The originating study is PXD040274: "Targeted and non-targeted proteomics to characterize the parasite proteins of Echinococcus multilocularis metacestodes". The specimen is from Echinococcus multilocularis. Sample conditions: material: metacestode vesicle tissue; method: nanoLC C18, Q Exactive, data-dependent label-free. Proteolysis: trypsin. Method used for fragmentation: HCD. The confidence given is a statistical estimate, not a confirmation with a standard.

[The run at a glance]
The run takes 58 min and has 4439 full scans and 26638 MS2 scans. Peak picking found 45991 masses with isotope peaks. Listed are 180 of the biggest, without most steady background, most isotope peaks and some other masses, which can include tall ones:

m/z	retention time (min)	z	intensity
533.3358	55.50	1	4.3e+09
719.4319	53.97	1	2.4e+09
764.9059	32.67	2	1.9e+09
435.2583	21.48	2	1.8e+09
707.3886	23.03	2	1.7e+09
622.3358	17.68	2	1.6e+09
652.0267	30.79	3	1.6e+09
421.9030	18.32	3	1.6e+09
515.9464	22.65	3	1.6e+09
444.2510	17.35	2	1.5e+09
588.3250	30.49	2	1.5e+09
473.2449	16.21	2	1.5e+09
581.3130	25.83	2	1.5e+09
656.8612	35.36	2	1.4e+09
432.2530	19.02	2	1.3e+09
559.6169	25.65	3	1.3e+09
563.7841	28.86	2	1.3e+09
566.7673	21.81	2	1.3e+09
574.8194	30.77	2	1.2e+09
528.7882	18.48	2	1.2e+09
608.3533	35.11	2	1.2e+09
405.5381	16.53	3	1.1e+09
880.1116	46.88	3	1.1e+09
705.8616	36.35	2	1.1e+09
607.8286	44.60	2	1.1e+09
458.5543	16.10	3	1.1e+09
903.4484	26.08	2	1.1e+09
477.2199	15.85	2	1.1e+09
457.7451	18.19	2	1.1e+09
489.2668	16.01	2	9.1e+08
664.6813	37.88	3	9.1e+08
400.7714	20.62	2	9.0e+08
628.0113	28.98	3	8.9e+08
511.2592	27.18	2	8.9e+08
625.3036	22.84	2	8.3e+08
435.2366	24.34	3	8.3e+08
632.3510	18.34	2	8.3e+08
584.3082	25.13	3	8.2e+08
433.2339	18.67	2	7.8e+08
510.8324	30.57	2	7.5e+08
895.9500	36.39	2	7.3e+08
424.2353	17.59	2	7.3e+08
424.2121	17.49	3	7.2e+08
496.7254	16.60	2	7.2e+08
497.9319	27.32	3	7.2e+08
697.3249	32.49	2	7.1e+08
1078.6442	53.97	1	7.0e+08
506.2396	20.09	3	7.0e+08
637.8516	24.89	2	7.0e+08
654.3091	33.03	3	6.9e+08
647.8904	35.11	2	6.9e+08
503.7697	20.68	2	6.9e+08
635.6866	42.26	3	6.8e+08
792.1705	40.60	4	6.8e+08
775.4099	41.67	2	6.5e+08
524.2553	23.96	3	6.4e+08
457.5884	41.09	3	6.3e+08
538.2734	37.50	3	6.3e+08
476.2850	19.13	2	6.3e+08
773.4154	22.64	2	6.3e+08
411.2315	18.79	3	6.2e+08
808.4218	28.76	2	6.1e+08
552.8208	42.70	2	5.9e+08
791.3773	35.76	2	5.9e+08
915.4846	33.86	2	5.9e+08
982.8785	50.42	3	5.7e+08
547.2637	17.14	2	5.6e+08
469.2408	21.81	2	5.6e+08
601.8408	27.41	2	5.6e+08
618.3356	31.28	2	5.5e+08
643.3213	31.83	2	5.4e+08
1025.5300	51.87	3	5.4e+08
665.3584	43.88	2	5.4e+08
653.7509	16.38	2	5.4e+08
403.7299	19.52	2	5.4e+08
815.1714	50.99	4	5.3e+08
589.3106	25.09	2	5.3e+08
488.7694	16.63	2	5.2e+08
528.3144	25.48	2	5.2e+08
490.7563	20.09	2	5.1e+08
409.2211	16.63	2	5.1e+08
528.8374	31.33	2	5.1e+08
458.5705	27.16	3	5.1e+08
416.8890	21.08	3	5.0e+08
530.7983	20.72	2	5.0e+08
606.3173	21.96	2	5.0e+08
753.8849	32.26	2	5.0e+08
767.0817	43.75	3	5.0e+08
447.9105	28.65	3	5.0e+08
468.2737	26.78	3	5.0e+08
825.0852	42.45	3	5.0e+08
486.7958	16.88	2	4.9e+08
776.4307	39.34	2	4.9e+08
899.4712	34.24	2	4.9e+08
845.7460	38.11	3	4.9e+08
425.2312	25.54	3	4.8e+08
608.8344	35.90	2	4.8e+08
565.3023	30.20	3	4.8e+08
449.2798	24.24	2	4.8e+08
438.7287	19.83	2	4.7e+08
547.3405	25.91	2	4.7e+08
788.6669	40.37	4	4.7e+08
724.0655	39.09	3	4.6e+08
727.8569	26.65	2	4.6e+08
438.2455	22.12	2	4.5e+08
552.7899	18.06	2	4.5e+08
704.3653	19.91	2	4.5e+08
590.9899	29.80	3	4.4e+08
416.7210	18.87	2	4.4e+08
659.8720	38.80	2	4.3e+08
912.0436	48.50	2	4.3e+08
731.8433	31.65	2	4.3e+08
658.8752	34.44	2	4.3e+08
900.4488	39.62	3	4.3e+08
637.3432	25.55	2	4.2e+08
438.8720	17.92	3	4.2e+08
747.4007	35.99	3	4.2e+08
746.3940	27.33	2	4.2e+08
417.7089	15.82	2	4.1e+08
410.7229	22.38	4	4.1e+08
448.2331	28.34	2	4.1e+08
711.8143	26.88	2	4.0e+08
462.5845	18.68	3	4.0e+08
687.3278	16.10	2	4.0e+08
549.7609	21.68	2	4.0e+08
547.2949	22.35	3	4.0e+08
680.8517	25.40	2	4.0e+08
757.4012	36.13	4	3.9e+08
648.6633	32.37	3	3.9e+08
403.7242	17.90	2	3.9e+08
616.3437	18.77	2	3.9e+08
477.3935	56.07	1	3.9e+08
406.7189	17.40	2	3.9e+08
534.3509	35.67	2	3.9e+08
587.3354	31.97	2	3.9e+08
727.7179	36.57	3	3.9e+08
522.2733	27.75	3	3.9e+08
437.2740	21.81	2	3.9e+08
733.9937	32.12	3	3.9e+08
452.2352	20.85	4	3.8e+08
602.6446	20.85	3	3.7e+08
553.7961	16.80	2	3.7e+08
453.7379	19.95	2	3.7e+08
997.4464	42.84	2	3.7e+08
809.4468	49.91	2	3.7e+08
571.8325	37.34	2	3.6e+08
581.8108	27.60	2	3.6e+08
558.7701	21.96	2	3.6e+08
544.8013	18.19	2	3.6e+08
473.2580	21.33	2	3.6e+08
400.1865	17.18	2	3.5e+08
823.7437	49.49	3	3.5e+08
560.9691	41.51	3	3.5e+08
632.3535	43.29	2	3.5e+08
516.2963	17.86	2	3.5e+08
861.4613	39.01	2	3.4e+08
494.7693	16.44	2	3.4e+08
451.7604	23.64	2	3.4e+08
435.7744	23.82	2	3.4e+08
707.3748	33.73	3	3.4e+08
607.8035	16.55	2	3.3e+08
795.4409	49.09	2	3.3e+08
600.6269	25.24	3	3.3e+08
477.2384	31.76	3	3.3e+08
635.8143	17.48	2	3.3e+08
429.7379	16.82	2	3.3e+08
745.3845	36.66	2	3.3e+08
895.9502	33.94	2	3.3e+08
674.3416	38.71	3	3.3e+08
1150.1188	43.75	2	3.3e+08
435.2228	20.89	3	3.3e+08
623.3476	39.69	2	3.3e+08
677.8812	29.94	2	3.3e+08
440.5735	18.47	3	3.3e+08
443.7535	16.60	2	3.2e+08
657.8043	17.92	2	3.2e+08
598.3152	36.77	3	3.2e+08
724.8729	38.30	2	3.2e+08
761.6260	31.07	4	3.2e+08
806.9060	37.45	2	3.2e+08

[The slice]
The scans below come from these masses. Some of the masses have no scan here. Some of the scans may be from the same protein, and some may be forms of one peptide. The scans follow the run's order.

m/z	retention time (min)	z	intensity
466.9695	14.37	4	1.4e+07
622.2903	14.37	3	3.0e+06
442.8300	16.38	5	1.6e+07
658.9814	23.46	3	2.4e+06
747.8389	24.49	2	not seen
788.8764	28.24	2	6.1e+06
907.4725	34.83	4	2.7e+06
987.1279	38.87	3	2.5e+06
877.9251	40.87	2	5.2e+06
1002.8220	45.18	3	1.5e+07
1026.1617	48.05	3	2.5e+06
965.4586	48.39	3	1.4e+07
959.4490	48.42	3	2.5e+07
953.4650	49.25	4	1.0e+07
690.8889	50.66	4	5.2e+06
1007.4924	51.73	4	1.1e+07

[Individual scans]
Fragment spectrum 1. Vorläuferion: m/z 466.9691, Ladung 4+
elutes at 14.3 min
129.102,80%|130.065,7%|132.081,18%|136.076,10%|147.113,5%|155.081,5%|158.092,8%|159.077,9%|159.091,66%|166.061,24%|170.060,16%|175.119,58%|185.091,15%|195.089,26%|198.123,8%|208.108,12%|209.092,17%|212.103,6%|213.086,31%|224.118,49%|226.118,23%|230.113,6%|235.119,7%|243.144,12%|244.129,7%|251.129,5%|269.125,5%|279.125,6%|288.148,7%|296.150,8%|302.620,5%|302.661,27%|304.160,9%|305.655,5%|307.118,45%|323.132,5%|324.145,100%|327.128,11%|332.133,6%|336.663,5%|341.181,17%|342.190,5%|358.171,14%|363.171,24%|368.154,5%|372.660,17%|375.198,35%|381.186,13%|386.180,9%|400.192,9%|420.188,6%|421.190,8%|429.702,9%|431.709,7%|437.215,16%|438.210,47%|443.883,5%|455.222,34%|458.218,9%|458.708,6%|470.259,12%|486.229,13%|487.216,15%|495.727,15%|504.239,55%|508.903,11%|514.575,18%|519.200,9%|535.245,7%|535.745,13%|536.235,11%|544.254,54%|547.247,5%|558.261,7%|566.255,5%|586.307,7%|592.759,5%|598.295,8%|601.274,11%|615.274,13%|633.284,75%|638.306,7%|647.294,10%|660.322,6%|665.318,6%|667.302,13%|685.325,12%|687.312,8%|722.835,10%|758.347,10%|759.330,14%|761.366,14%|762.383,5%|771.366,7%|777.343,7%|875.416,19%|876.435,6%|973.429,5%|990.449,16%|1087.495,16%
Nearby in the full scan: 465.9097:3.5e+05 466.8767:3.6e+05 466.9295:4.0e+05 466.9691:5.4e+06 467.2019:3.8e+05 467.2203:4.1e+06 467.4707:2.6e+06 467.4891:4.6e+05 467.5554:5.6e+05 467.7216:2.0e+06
Suggested sequence: WHPDKNPDNKEEAER - almost certain
From: DnaJ subfamily B (A0A068YA44)
Interpreted peaks:
y(1) 175.119
y(2) 304.160
y(3) 375.198
y(4) 504.239
y(5) 633.284
y(6) 761.366
y(6)++ 381.186
y(9) 1087.495
y(9)++ 544.254
y(9)+++ 363.171
y(10)++ 601.274
y(11)++ 665.318
y(11)+++ 443.883
y(12)++ 722.835
y(13)++ 771.366
y(13)+++ 514.575
b(2) 324.145
b(7) 875.416
b(7)++ 438.210
b(8) 990.449
b(8)++ 495.727
y(1)-NH3 158.092
y(3)-NH3 358.171
y(4)-H2O 486.229
y(4)-NH3 487.216
y(5)-H2O 615.274
y(9)-H2O++ 535.245
y(9)-NH3++ 535.745
y(10)-NH3++ 592.759
b(5)-NH3 647.294
b(7)-NH3++ 429.702
b(8)-NH3 973.429
a(2) 296.150
internal PD-CO 185.091
internal NP 212.103
internal PD 213.086
internal HP 235.119
internal KN 243.144
internal DK 244.129
internal NPD 327.128
internal PDK 341.181
internal PDKN 455.222
internal PDKNPD 667.302
imm W 159.091

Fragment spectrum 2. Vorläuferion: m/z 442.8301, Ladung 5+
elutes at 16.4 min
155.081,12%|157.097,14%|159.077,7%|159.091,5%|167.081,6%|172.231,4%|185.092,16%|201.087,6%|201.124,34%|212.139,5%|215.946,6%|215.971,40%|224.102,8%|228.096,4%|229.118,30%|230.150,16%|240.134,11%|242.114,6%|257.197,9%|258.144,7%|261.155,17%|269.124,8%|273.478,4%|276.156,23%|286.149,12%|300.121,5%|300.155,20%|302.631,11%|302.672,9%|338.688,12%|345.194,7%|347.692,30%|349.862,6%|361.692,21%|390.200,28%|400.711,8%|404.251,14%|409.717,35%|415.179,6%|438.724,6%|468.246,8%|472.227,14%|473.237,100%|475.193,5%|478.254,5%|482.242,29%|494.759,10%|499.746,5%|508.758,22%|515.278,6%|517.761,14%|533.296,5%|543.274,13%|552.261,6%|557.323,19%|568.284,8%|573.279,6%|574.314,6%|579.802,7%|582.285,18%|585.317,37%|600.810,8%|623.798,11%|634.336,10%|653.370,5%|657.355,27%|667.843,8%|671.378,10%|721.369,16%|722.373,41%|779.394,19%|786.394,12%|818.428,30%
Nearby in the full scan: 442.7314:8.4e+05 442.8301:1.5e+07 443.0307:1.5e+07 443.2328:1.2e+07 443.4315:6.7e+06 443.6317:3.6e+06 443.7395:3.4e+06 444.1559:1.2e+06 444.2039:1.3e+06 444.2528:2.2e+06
Suggested sequence: no peptide assigned

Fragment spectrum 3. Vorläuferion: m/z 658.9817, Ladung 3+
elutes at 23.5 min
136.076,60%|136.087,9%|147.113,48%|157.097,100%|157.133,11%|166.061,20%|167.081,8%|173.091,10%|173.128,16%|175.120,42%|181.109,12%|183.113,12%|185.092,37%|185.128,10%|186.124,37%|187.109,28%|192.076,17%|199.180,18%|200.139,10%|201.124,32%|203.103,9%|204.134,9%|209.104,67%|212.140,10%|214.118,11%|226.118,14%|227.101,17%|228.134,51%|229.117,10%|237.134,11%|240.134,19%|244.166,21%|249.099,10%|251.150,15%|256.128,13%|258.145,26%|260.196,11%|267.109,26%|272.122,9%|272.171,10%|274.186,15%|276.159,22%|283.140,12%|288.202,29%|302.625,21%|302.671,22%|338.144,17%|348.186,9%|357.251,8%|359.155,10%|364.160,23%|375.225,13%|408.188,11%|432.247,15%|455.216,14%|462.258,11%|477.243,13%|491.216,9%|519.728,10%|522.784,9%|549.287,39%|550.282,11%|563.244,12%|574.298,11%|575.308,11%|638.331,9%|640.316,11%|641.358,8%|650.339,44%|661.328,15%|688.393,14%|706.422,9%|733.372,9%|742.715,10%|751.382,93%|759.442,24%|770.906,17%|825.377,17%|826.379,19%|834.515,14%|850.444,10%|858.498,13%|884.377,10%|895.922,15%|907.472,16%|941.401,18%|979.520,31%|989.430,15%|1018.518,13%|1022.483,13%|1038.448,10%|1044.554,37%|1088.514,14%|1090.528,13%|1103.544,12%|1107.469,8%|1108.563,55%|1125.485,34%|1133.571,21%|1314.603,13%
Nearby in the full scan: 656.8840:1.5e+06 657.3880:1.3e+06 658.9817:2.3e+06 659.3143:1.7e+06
Suggested sequence: SPPEHLYEDGVTTSSVEK - almost certain
From: Trimethylguanosine synthase (EmuJ_000978700, A0A068YC22)
Interpreted peaks:
y(1) 147.113
y(2) 276.159
y(3) 375.225
y(4) 462.258
y(5) 549.287
y(6) 650.339
y(7) 751.382
y(8) 850.444
y(9) 907.472
y(10) 1022.483
y(12) 1314.603
y(16)++ 895.922
b(2) 185.092
b(6) 661.328
b(10) 1125.485
b(10)++ 563.244
y(2)-H2O 258.145
y(7)-H2O 733.372
b(2)-H2O 167.081
b(10)-H2O 1107.469
a(2) 157.097
internal DGV 272.122
internal PEH 364.160
internal PEHL 477.243
internal PPEHL 574.298
imm Y 136.076

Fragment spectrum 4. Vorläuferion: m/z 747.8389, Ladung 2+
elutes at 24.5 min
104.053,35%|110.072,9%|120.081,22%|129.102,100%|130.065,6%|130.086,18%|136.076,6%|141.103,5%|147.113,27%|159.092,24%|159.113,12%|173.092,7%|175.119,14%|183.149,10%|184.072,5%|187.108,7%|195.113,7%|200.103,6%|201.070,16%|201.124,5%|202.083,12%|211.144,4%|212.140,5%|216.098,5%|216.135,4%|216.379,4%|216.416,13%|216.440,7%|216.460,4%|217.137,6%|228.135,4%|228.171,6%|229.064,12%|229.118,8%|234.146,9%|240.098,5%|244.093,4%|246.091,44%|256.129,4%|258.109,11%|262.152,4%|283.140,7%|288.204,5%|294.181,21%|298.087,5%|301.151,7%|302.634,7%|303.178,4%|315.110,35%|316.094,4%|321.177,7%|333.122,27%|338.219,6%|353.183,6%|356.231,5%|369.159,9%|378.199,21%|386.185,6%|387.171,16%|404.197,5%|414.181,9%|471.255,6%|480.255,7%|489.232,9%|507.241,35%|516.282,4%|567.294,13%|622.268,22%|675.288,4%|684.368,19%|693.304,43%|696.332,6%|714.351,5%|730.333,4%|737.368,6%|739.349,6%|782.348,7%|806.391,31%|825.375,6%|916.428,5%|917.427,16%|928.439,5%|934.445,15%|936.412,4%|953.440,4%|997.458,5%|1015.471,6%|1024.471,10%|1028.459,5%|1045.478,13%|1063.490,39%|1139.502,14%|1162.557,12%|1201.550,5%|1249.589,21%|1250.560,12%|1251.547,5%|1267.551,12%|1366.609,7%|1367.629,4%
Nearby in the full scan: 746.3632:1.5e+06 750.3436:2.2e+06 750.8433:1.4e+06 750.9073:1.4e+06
Suggested sequence: MNSVEQLADEGSSK - almost certain
From: Density regulated protein (EmuJ_000455900, A0A068Y2J0)
Interpreted peaks:
y(1) 147.113
y(2) 234.146
y(3) 321.177
y(4) 378.199
y(5) 507.241
y(6) 622.268
y(7) 693.304
y(8) 806.391
y(9) 934.445
y(10) 1063.490
y(11) 1162.557
y(12) 1249.589
b(2) 246.091
b(3) 333.122
y(1)-H2O 129.102
y(1)-NH3 130.086
y(2)-H2O 216.135
y(5)-H2O 489.232
y(7)-H2O 675.288
y(9)-NH3 917.427
y(10)-H2O 1045.478
b(2)-NH3 229.064
b(3)-H2O 315.110
b(3)-NH3 316.094
b(4)-H2O 414.181
internal SV-CO 159.113
internal NS-H2O 184.072
internal SV 187.108
internal VE-CO 201.124
internal NS 202.083
internal VE 229.118
internal EQ-H2O 240.098
internal EQ 258.109
internal NSV-H2O 283.140
internal NSV 301.151
imm M 104.053
Probably co-isolated: KVQDAQEESWFK/2 at m/z 747.87, with b(2) 228.171, y(2) 294.181, b(3) 356.231, b(4) 471.255, y(4) 567.294, y(5) 696.332, y(6) 825.375, b(8) 928.439, y(7) 953.440, b(9) 1015.471, y(8) 1024.471, y(9) 1139.502, b(10) 1201.550, y(10) 1267.551

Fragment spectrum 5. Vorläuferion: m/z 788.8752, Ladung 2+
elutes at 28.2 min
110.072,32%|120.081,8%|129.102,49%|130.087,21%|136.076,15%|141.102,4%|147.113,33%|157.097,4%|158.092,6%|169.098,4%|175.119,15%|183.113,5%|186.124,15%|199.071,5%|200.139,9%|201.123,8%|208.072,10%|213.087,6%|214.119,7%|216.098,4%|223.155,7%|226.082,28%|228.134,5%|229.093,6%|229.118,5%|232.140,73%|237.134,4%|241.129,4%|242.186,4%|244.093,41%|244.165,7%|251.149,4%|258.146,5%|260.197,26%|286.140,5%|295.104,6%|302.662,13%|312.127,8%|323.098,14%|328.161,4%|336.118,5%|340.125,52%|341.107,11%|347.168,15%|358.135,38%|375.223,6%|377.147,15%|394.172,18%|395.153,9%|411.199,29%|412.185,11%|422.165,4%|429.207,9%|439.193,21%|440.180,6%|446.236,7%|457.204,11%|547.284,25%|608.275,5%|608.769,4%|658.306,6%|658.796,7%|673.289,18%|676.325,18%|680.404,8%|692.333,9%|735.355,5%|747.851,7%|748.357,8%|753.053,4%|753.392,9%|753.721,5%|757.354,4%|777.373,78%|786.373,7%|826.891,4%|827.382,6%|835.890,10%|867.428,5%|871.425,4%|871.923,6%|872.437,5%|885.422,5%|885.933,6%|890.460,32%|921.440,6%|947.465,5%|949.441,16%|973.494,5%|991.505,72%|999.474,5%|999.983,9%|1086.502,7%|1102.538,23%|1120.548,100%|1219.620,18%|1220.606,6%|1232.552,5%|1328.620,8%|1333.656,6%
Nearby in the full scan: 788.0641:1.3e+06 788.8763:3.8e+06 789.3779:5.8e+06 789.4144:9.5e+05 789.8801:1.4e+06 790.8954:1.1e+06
Suggested sequence: ENNVETITETVDGR - almost certain
From: DnaJ subfamily B (A0A068YA44)
Interpreted peaks:
y(1) 175.119
y(2) 232.140
y(3) 347.168
y(4) 446.236
y(5) 547.284
y(6) 676.325
y(7) 777.373
y(8) 890.460
y(9) 991.505
y(10) 1120.548
y(11) 1219.620
y(12) 1333.656
b(2) 244.093
b(3) 358.135
b(4) 457.204
y(1)-NH3 158.092
y(4)-NH3 429.207
y(9)-H2O 973.494
y(10)-H2O 1102.538
b(2)-H2O 226.082
b(3)-H2O 340.125
b(3)-NH3 341.107
b(4)-H2O 439.193
b(4)-NH3 440.180
a(2) 216.098
internal TV-H2O 183.113
internal NV-CO 186.124
internal TV 201.123
internal NV 214.119
internal NN 229.093
internal VE 229.118
internal NNV 328.161

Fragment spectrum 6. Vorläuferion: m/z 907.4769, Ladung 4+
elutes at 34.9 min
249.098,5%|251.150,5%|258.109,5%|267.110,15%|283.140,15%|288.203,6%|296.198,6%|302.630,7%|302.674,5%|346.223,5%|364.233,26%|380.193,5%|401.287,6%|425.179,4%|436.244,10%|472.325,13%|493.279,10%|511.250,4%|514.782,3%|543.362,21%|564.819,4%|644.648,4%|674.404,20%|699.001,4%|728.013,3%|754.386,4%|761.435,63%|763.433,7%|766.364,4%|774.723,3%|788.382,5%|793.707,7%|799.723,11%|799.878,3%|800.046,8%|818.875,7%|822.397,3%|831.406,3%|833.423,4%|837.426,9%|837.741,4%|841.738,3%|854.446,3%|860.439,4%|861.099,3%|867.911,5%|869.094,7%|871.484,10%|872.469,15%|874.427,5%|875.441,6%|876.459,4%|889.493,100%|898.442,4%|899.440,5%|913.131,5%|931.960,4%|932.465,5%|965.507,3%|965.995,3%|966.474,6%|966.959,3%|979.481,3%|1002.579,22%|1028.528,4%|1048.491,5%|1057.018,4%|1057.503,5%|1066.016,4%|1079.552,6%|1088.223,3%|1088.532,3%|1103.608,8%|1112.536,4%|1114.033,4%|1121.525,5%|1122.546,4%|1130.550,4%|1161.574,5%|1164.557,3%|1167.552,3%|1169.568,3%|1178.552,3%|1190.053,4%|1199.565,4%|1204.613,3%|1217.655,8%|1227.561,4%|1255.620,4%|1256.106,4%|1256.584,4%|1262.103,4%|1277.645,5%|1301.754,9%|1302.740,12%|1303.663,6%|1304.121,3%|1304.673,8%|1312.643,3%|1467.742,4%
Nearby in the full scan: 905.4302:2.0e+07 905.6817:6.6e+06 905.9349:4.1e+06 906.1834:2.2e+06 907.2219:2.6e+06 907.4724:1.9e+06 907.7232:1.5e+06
Suggested sequence: unidentified

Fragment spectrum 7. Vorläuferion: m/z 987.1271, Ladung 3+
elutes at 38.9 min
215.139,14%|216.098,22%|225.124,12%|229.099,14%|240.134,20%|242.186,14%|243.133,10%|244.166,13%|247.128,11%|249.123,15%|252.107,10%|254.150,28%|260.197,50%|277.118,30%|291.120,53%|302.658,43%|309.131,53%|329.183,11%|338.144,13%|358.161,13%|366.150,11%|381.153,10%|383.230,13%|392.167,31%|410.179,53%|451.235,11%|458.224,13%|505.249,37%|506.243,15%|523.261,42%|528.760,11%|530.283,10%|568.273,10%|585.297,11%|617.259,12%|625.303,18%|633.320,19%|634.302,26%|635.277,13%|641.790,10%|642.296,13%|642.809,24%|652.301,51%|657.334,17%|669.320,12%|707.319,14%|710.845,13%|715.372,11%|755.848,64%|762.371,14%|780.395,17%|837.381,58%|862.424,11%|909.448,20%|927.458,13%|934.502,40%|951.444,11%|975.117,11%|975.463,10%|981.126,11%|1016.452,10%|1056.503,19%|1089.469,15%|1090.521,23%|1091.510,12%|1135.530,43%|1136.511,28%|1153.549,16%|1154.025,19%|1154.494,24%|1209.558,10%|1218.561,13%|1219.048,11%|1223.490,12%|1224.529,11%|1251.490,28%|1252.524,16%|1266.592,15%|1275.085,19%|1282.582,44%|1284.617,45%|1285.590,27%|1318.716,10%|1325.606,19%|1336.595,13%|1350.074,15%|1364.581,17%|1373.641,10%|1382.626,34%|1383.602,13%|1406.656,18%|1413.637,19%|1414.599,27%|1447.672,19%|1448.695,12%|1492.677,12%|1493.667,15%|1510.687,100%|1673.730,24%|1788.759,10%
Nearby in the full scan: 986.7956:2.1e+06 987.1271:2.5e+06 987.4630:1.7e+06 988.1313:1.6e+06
Suggested sequence: none found

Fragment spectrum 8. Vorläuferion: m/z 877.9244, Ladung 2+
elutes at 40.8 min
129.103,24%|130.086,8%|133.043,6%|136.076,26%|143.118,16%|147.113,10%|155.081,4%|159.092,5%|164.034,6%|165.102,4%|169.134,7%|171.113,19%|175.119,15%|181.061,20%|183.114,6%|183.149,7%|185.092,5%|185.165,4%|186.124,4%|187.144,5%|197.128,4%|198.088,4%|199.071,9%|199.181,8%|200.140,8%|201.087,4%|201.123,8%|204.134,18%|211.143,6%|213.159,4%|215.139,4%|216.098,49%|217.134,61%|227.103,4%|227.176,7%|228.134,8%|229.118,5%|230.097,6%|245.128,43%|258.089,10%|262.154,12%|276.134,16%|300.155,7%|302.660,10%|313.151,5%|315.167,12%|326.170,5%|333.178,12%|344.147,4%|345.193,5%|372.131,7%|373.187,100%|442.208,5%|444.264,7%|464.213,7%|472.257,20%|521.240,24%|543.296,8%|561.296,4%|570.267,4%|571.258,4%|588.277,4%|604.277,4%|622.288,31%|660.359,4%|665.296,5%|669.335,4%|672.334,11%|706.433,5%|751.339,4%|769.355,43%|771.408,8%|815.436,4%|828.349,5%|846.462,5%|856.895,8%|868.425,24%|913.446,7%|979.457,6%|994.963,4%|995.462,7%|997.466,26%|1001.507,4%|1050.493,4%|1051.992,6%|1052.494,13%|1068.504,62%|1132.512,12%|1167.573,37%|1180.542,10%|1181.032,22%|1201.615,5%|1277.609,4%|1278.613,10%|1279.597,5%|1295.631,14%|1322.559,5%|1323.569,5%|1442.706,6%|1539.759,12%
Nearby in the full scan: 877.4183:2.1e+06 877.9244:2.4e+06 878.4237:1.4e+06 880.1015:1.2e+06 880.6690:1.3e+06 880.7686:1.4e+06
Suggested sequence: SQPFQVAEVFTGMEGK - almost certain
From: ATP synthase subunit beta (EmuJ_000752000, A0A068YCF1)
Interpreted peaks:
y(1) 147.113
y(2) 204.134
y(3) 333.178
y(4) 464.213
y(5) 521.240
y(6) 622.288
y(7) 769.355
y(8) 868.425
y(9) 997.466
y(10) 1068.504
y(11) 1167.573
y(12) 1295.631
y(13) 1442.706
y(14) 1539.759
b(2) 216.098
b(3) 313.151
b(5) 588.277
y(1)-H2O 129.103
y(1)-NH3 130.086
y(2)-H2O 186.124
y(3)-H2O 315.167
y(6)-H2O 604.277
y(7)-H2O 751.339
y(9)-H2O 979.457
y(10)-H2O 1050.493
y(12)-NH3 1278.613
b(2)-H2O 198.088
b(2)-NH3 199.071
b(4)-H2O 442.208
b(5)-H2O 570.267
b(5)-NH3 571.258
b(6)-H2O 669.335
internal VAE 300.155
internal QPF 373.187
internal PFQV 472.257
internal PFQVA 543.296
internal PFQVAE 672.334

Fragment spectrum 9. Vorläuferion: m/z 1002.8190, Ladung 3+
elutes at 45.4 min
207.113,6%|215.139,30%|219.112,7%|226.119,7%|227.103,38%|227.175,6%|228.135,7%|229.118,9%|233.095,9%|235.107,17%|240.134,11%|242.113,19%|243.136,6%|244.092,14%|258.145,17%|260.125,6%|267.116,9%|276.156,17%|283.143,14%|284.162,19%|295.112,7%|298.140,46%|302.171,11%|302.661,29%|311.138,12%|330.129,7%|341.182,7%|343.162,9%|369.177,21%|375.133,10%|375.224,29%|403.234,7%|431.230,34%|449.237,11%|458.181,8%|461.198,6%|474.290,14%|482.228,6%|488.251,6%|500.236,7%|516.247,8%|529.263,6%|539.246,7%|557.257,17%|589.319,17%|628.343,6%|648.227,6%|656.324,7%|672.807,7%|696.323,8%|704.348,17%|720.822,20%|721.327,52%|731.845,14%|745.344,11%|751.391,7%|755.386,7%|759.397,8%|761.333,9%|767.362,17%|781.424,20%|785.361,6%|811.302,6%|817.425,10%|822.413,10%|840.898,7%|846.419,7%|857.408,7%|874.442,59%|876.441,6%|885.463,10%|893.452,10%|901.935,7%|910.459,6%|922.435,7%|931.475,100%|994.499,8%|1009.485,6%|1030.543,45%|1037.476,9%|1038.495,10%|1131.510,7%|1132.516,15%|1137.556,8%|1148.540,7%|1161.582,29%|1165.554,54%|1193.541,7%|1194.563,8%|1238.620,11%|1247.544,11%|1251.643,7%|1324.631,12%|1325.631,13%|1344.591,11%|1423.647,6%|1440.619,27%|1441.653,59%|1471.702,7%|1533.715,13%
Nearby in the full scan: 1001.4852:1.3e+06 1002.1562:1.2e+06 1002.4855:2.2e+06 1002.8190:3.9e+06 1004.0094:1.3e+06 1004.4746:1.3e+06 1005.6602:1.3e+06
Suggested sequence: KILSGEMDQYPEAAFYMVGGIDDVVEK isolated at M+2 - almost certain
From: ATP synthase subunit beta (EmuJ_000752000, A0A068YCF1)
Interpreted peaks:
y(2) 276.156
y(3) 375.224
y(4) 474.290
y(5) 589.319
y(6) 704.348
y(7) 817.425
y(9) 931.475
y(10) 1030.543
y(11) 1161.582
y(12) 1324.631
y(13) 1471.702
b(7) 759.397
b(8) 874.442
b(10) 1165.554
b(12)++ 696.323
b(13)++ 731.845
b(14) 1533.715
b(14)++ 767.362
b(15)++ 840.898
b(16)++ 922.435
b(18)++ 1037.476
y(2)-H2O 258.145
b(8)-NH3 857.408
b(10)-NH3 1148.540
a(10) 1137.556
internal GGI 228.135
internal PEA 298.140
internal DDV 330.129
internal GGID 343.162
internal PEAA 369.177
internal MDQ 375.133
internal YPEA 461.198
internal PEAAF 516.247
y(12) isotope 1325.631

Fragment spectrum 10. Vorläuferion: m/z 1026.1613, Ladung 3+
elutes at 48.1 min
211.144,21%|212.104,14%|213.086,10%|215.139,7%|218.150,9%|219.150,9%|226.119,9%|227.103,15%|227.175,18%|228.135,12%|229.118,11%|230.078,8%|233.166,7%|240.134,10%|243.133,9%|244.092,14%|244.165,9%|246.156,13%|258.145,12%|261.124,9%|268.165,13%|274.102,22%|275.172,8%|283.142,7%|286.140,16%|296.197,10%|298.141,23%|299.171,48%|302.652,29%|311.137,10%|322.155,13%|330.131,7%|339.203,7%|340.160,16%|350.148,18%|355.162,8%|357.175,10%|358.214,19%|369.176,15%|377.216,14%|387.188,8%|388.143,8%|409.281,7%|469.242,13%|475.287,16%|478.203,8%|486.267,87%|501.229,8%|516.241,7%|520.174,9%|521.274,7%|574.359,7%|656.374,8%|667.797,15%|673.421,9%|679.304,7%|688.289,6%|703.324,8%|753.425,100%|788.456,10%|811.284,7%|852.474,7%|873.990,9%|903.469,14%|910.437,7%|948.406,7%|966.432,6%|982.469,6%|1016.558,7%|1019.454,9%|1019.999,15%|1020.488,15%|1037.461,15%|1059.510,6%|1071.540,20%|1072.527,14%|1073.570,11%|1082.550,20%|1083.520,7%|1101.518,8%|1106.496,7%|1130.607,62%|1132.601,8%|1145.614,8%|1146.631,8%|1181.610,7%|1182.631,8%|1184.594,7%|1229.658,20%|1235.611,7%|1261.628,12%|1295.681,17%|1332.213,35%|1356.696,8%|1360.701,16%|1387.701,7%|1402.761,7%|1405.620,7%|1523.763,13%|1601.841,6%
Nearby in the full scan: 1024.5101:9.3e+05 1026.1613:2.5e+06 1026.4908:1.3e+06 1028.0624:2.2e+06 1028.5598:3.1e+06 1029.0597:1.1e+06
Suggested sequence: ILSGEMDQYPEAAFYMVGGIDDVVEKAK isolated at M+1 - almost certain
From: ATP synthase subunit beta (EmuJ_000752000, A0A068YCF1)
Interpreted peaks:
y(2) 218.150
y(4) 475.287
y(5) 574.359
y(6) 673.421
y(7) 788.456
y(8) 903.469
y(9) 1016.558
y(10) 1073.570
y(11) 1130.607
y(12) 1229.658
y(13) 1360.701
y(14) 1523.763
y(19)++ 1019.999
b(2) 227.175
b(9) 1037.461
b(13) 1405.620
b(3)-H2O 296.197
b(9)-H2O 1019.454

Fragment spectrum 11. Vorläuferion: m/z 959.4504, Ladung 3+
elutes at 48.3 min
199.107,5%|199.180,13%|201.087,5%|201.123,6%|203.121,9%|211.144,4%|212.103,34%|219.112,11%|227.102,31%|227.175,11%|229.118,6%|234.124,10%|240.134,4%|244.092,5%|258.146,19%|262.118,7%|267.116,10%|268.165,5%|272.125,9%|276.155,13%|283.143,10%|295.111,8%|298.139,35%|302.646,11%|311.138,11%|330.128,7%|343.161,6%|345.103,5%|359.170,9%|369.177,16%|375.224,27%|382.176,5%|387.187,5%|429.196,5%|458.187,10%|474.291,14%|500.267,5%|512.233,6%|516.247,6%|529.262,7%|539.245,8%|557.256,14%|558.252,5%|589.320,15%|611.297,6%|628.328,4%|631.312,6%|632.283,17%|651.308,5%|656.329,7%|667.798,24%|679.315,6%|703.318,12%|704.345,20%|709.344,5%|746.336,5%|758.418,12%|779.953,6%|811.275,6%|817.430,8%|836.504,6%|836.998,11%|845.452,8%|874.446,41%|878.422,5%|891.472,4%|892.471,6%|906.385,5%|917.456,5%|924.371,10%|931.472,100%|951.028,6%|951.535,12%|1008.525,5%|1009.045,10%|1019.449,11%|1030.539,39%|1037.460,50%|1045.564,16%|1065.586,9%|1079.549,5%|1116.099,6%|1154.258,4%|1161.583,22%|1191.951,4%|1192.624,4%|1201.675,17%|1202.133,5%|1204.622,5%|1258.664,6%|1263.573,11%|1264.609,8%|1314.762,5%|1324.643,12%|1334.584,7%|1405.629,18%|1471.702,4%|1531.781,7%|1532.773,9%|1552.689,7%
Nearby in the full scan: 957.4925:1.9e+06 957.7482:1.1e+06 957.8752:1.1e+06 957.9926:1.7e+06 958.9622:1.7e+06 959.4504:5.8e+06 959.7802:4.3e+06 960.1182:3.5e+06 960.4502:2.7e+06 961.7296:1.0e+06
Suggested sequence: ILSGEMDQYPEAAFYMVGGIDDVVEK - almost certain
From: ATP synthase subunit beta (EmuJ_000752000, A0A068YCF1)
Interpreted peaks:
y(2) 276.155
y(3) 375.224
y(4) 474.291
y(5) 589.320
y(6) 704.345
y(7) 817.430
y(8) 874.446
y(9) 931.472
y(10) 1030.539
y(11) 1161.583
y(12) 1324.643
y(13) 1471.702
b(2) 227.175
b(5) 500.267
b(6) 631.312
b(7) 746.336
b(9) 1037.460
b(12) 1334.584
b(13) 1405.629
b(14) 1552.689
y(2)-H2O 258.146
b(9)-H2O 1019.449
a(2) 199.180
internal PE-CO 199.107
internal EA 201.087
internal LS 201.123
internal AF 219.112
internal PE 227.102
internal ID 229.118
internal DQ 244.092
internal YM-CO 267.116
internal EAA 272.125
internal FY-CO 283.143
internal YM 295.111
internal PEA 298.139
internal FY 311.138
internal DDV 330.128
internal GGID 343.161
internal PEAA 369.177
internal AFY 382.176
internal LSGE 387.187
internal DDVV 429.196
internal PEAAF 516.247

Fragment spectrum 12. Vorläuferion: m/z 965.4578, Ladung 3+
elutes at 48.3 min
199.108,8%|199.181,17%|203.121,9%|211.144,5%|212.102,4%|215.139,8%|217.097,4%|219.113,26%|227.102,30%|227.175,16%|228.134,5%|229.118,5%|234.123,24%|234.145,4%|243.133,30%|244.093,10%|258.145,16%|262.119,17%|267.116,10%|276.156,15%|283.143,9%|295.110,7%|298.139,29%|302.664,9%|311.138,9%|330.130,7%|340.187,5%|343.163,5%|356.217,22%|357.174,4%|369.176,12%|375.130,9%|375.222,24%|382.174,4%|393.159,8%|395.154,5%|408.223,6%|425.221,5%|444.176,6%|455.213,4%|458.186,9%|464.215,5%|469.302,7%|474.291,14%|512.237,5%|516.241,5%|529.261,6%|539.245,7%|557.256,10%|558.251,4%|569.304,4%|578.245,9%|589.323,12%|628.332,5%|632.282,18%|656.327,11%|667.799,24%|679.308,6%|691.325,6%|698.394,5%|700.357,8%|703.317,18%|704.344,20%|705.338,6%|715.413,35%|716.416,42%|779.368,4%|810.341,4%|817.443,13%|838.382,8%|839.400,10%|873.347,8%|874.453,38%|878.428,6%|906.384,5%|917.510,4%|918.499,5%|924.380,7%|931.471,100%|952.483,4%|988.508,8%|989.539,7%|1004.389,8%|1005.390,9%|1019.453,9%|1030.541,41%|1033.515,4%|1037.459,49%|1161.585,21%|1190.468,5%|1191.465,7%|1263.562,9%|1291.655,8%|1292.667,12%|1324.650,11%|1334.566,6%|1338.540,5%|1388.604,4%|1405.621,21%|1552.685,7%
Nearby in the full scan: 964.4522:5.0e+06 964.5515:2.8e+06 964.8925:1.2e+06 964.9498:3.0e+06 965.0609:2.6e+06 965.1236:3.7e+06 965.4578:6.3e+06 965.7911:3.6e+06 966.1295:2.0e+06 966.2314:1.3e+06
Suggested sequence: ILSGEMDQYPEAAFYM(ox)VGGIDDVVEK isolated at M+2 - highly likely
From: ATP synthase subunit beta (EmuJ_000752000, A0A068YCF1)
Interpreted peaks:
y(2) 276.156
y(3) 375.222
y(4) 474.291
y(5) 589.323
y(6) 704.344
y(8) 874.453
y(9) 931.471
y(10) 1030.541
b(2) 227.175
b(9) 1037.459
b(11) 1263.562
b(13) 1405.621
b(14) 1552.685
y(2)-H2O 258.145
b(9)-H2O 1019.453
b(13)-NH3 1388.604
a(2) 199.181
internal GGI 228.134
internal PEA 298.139
internal DDV 330.130
internal GGID 343.163
internal PEAA 369.176
internal MDQ 375.130
internal AFY 382.174
internal PEAAF 516.241
internal PEAAFY 679.308

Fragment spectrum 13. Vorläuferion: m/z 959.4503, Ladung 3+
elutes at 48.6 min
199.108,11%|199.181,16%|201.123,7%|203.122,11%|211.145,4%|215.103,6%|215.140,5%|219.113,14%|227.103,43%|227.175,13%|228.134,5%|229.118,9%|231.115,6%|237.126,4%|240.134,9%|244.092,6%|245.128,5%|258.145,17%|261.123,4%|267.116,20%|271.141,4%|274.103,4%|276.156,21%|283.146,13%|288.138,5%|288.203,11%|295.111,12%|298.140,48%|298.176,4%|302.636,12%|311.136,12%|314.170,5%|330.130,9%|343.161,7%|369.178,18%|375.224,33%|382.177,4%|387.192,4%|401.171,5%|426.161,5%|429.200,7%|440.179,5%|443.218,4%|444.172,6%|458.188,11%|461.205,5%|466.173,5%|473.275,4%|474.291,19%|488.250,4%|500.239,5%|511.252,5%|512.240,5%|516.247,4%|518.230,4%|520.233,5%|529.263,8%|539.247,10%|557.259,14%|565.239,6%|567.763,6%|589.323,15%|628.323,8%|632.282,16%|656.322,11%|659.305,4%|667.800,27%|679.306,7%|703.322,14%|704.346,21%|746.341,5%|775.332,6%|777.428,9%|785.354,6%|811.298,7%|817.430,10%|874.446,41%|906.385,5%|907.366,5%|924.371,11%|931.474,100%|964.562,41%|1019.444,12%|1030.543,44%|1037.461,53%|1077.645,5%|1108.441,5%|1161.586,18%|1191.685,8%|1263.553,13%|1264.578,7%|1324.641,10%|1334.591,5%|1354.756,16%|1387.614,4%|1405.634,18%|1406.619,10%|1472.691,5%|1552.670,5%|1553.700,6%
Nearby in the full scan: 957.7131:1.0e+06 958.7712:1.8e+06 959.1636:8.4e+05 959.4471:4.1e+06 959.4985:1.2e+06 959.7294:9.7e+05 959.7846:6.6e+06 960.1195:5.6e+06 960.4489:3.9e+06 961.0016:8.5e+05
Same precursor as scan 11 and at about the same time. Recurring here: that scan's y(5), y(6), y(7), y(8), y(9), y(10), y(11) and y(12).
Suggested sequence: ILSGEMDQYPEAAFYMVGGIDDVVEK - almost certain
From: ATP synthase subunit beta (EmuJ_000752000, A0A068YCF1)
Interpreted peaks:
y(2) 276.156
y(3) 375.224
y(4) 474.291
y(5) 589.323
y(6) 704.346
y(7) 817.430
y(8) 874.446
y(9) 931.474
y(10) 1030.543
y(11) 1161.586
y(12) 1324.641
b(2) 227.175
b(7) 746.341
b(9) 1037.461
b(11) 1263.553
b(12) 1334.591
b(13) 1405.634
y(2)-H2O 258.145
b(9)-H2O 1019.444
b(13)-H2O 1387.614
a(2) 199.181
internal PE-CO 199.108
internal LS 201.123
internal MV-CO 203.122
internal DV 215.103
internal AF 219.113
internal PE 227.103
internal GGI 228.134
internal ID 229.118
internal MV 231.115
internal DQ 244.092
internal YP 261.123
internal YM-CO 267.116
internal SGE 274.103
internal FY-CO 283.146
internal MVG 288.138
internal YM 295.111
internal PEA 298.140
internal FY 311.136
internal DVV 314.170
internal DDV 330.130
internal GGID 343.161
internal PEAA 369.178
internal AFY 382.177
internal DDVV 429.200
internal YPEA 461.205
internal PEAAF 516.247
internal PEAAFY 679.306

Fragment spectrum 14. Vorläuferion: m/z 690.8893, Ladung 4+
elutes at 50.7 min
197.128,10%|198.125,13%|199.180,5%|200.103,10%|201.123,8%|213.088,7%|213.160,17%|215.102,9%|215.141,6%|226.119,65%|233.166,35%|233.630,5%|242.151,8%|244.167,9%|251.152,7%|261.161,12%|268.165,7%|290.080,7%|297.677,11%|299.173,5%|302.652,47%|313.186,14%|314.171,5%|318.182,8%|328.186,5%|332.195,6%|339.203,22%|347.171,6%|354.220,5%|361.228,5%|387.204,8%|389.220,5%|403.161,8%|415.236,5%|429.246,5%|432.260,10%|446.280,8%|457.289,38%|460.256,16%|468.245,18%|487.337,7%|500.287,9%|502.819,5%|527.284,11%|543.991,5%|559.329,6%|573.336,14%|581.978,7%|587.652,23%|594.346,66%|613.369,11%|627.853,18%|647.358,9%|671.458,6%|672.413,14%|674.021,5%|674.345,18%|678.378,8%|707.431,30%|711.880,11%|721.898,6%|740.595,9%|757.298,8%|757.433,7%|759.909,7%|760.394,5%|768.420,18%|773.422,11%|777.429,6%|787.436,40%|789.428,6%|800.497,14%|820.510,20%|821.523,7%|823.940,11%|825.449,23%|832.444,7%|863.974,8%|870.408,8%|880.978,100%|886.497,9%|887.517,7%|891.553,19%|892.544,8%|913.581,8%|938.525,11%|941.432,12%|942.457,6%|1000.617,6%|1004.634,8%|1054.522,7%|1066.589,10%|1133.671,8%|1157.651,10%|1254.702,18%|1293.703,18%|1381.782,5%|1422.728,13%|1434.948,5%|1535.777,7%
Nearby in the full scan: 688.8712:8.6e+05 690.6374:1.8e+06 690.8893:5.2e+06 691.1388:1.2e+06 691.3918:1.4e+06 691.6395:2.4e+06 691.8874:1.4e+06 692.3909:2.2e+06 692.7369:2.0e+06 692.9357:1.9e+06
Suggested sequence: FIGAALVDVIPQLEC(cam)ELALIHGRPK isolated at M+1 - almost certain
From: Trimethylguanosine synthase (EmuJ_000978700, A0A068YC22)
Interpreted peaks:
y(2) 244.167
y(4) 457.289
y(5) 594.346
y(5)++ 297.677
y(6) 707.431
y(6)++ 354.220
y(7) 820.510
y(8) 891.553
y(8)++ 446.280
y(9) 1004.634
y(9)++ 502.819
y(10) 1133.671
y(11) 1293.703
y(11)++ 647.358
y(12) 1422.728
y(12)++ 711.880
y(13)++ 768.420
y(14)++ 832.444
y(15)++ 880.978
y(15)+++ 587.652
b(2) 261.161
b(3) 318.182
b(4) 389.220
b(5) 460.256
b(6) 573.336
b(7) 672.413
b(8) 787.436
b(9) 886.497
y(13)-NH3++ 759.909
y(14)-NH3++ 823.940
a(2) 233.166
a(5) 432.260
internal PQ-CO 198.125
internal GAA 200.103
internal LV 213.160
internal VD 215.102
internal PQ 226.119
internal QL 242.151
internal IH 251.152
internal EC(cam) 290.080
internal IGAA 313.186
internal VDV 314.171
internal LVD 328.186
internal IPQ 339.203
internal LEC(cam) 403.161
internal PQLE 468.245

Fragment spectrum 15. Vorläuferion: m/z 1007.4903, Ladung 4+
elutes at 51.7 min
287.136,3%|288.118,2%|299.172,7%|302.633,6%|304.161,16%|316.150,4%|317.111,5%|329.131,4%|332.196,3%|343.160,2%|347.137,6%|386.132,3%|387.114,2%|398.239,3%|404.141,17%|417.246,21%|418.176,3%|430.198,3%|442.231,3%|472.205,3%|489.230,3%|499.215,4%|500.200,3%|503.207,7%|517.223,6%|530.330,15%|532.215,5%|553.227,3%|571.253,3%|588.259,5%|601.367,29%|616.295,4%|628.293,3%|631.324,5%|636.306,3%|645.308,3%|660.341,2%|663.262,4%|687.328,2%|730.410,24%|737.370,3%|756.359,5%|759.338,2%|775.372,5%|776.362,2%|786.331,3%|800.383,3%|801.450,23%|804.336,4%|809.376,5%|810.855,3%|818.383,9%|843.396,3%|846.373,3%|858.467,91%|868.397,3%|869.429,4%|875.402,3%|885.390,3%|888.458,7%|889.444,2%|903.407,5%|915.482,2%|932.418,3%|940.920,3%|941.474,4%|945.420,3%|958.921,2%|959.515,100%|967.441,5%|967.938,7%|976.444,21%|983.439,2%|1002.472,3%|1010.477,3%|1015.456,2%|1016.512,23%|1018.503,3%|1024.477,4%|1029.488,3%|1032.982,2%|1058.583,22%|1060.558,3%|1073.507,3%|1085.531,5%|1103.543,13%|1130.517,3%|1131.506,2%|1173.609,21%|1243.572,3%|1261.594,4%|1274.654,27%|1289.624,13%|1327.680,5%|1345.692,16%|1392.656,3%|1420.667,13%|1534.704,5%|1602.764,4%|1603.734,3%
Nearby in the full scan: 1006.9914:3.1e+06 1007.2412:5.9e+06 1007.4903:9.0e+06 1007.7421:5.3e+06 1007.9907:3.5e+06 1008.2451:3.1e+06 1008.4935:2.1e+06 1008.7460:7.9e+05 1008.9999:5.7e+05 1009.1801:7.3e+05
Suggested sequence: no peptide assigned

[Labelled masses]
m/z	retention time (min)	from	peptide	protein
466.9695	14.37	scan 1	WHPDKNPDNKEEAER	DnaJ subfamily B (A0A068YA44)
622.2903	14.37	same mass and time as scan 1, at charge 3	WHPDKNPDNKEEAER	DnaJ subfamily B (A0A068YA44)
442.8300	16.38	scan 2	unknown	-
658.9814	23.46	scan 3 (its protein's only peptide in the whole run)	SPPEHLYEDGVTTSSVEK	Trimethylguanosine synthase (A0A068YC22) (rests on one peptide)
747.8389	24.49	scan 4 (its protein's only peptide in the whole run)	MNSVEQLADEGSSK	Density regulated protein (A0A068Y2J0) (rests on one peptide)
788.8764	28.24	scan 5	ENNVETITETVDGR	DnaJ subfamily B (A0A068YA44)
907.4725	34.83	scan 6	unknown	-
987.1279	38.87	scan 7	unknown	-
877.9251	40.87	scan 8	SQPFQVAEVFTGMEGK	ATP synthase subunit beta (A0A068YCF1)
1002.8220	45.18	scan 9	KILSGEMDQYPEAAFYMVGGIDDVVEK isolated at M+2	ATP synthase subunit beta (A0A068YCF1)
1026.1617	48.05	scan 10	ILSGEMDQYPEAAFYMVGGIDDVVEKAK isolated at M+1	ATP synthase subunit beta (A0A068YCF1)
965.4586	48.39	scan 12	ILSGEMDQYPEAAFYM(ox)VGGIDDVVEK isolated at M+2	ATP synthase subunit beta (A0A068YCF1)
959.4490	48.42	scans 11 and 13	ILSGEMDQYPEAAFYMVGGIDDVVEK	ATP synthase subunit beta (A0A068YCF1)
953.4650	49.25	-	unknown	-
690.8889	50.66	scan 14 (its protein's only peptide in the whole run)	FIGAALVDVIPQLEC(cam)ELALIHGRPK isolated at M+1	Trimethylguanosine synthase (A0A068YC22) (rests on one peptide)
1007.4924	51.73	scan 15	unknown	-

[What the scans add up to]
- Scans 1 and 5: 2 peptides of DnaJ subfamily B (A0A068YA44). These scans cover residues 32-46 and 224-237 of its 257 residues.
- Scans 3 and 14: 2 peptides of Trimethylguanosine synthase (EmuJ_000978700, A0A068YC22). These scans cover residues 337-354 and 545-569 of its 607 residues.
- Scans 8, 9, 10, 11, 12 and 13: 4 peptides of ATP synthase subunit beta (EmuJ_000752000, A0A068YCF1). These scans cover residues 461-476 and 489-517 of its 524 residues.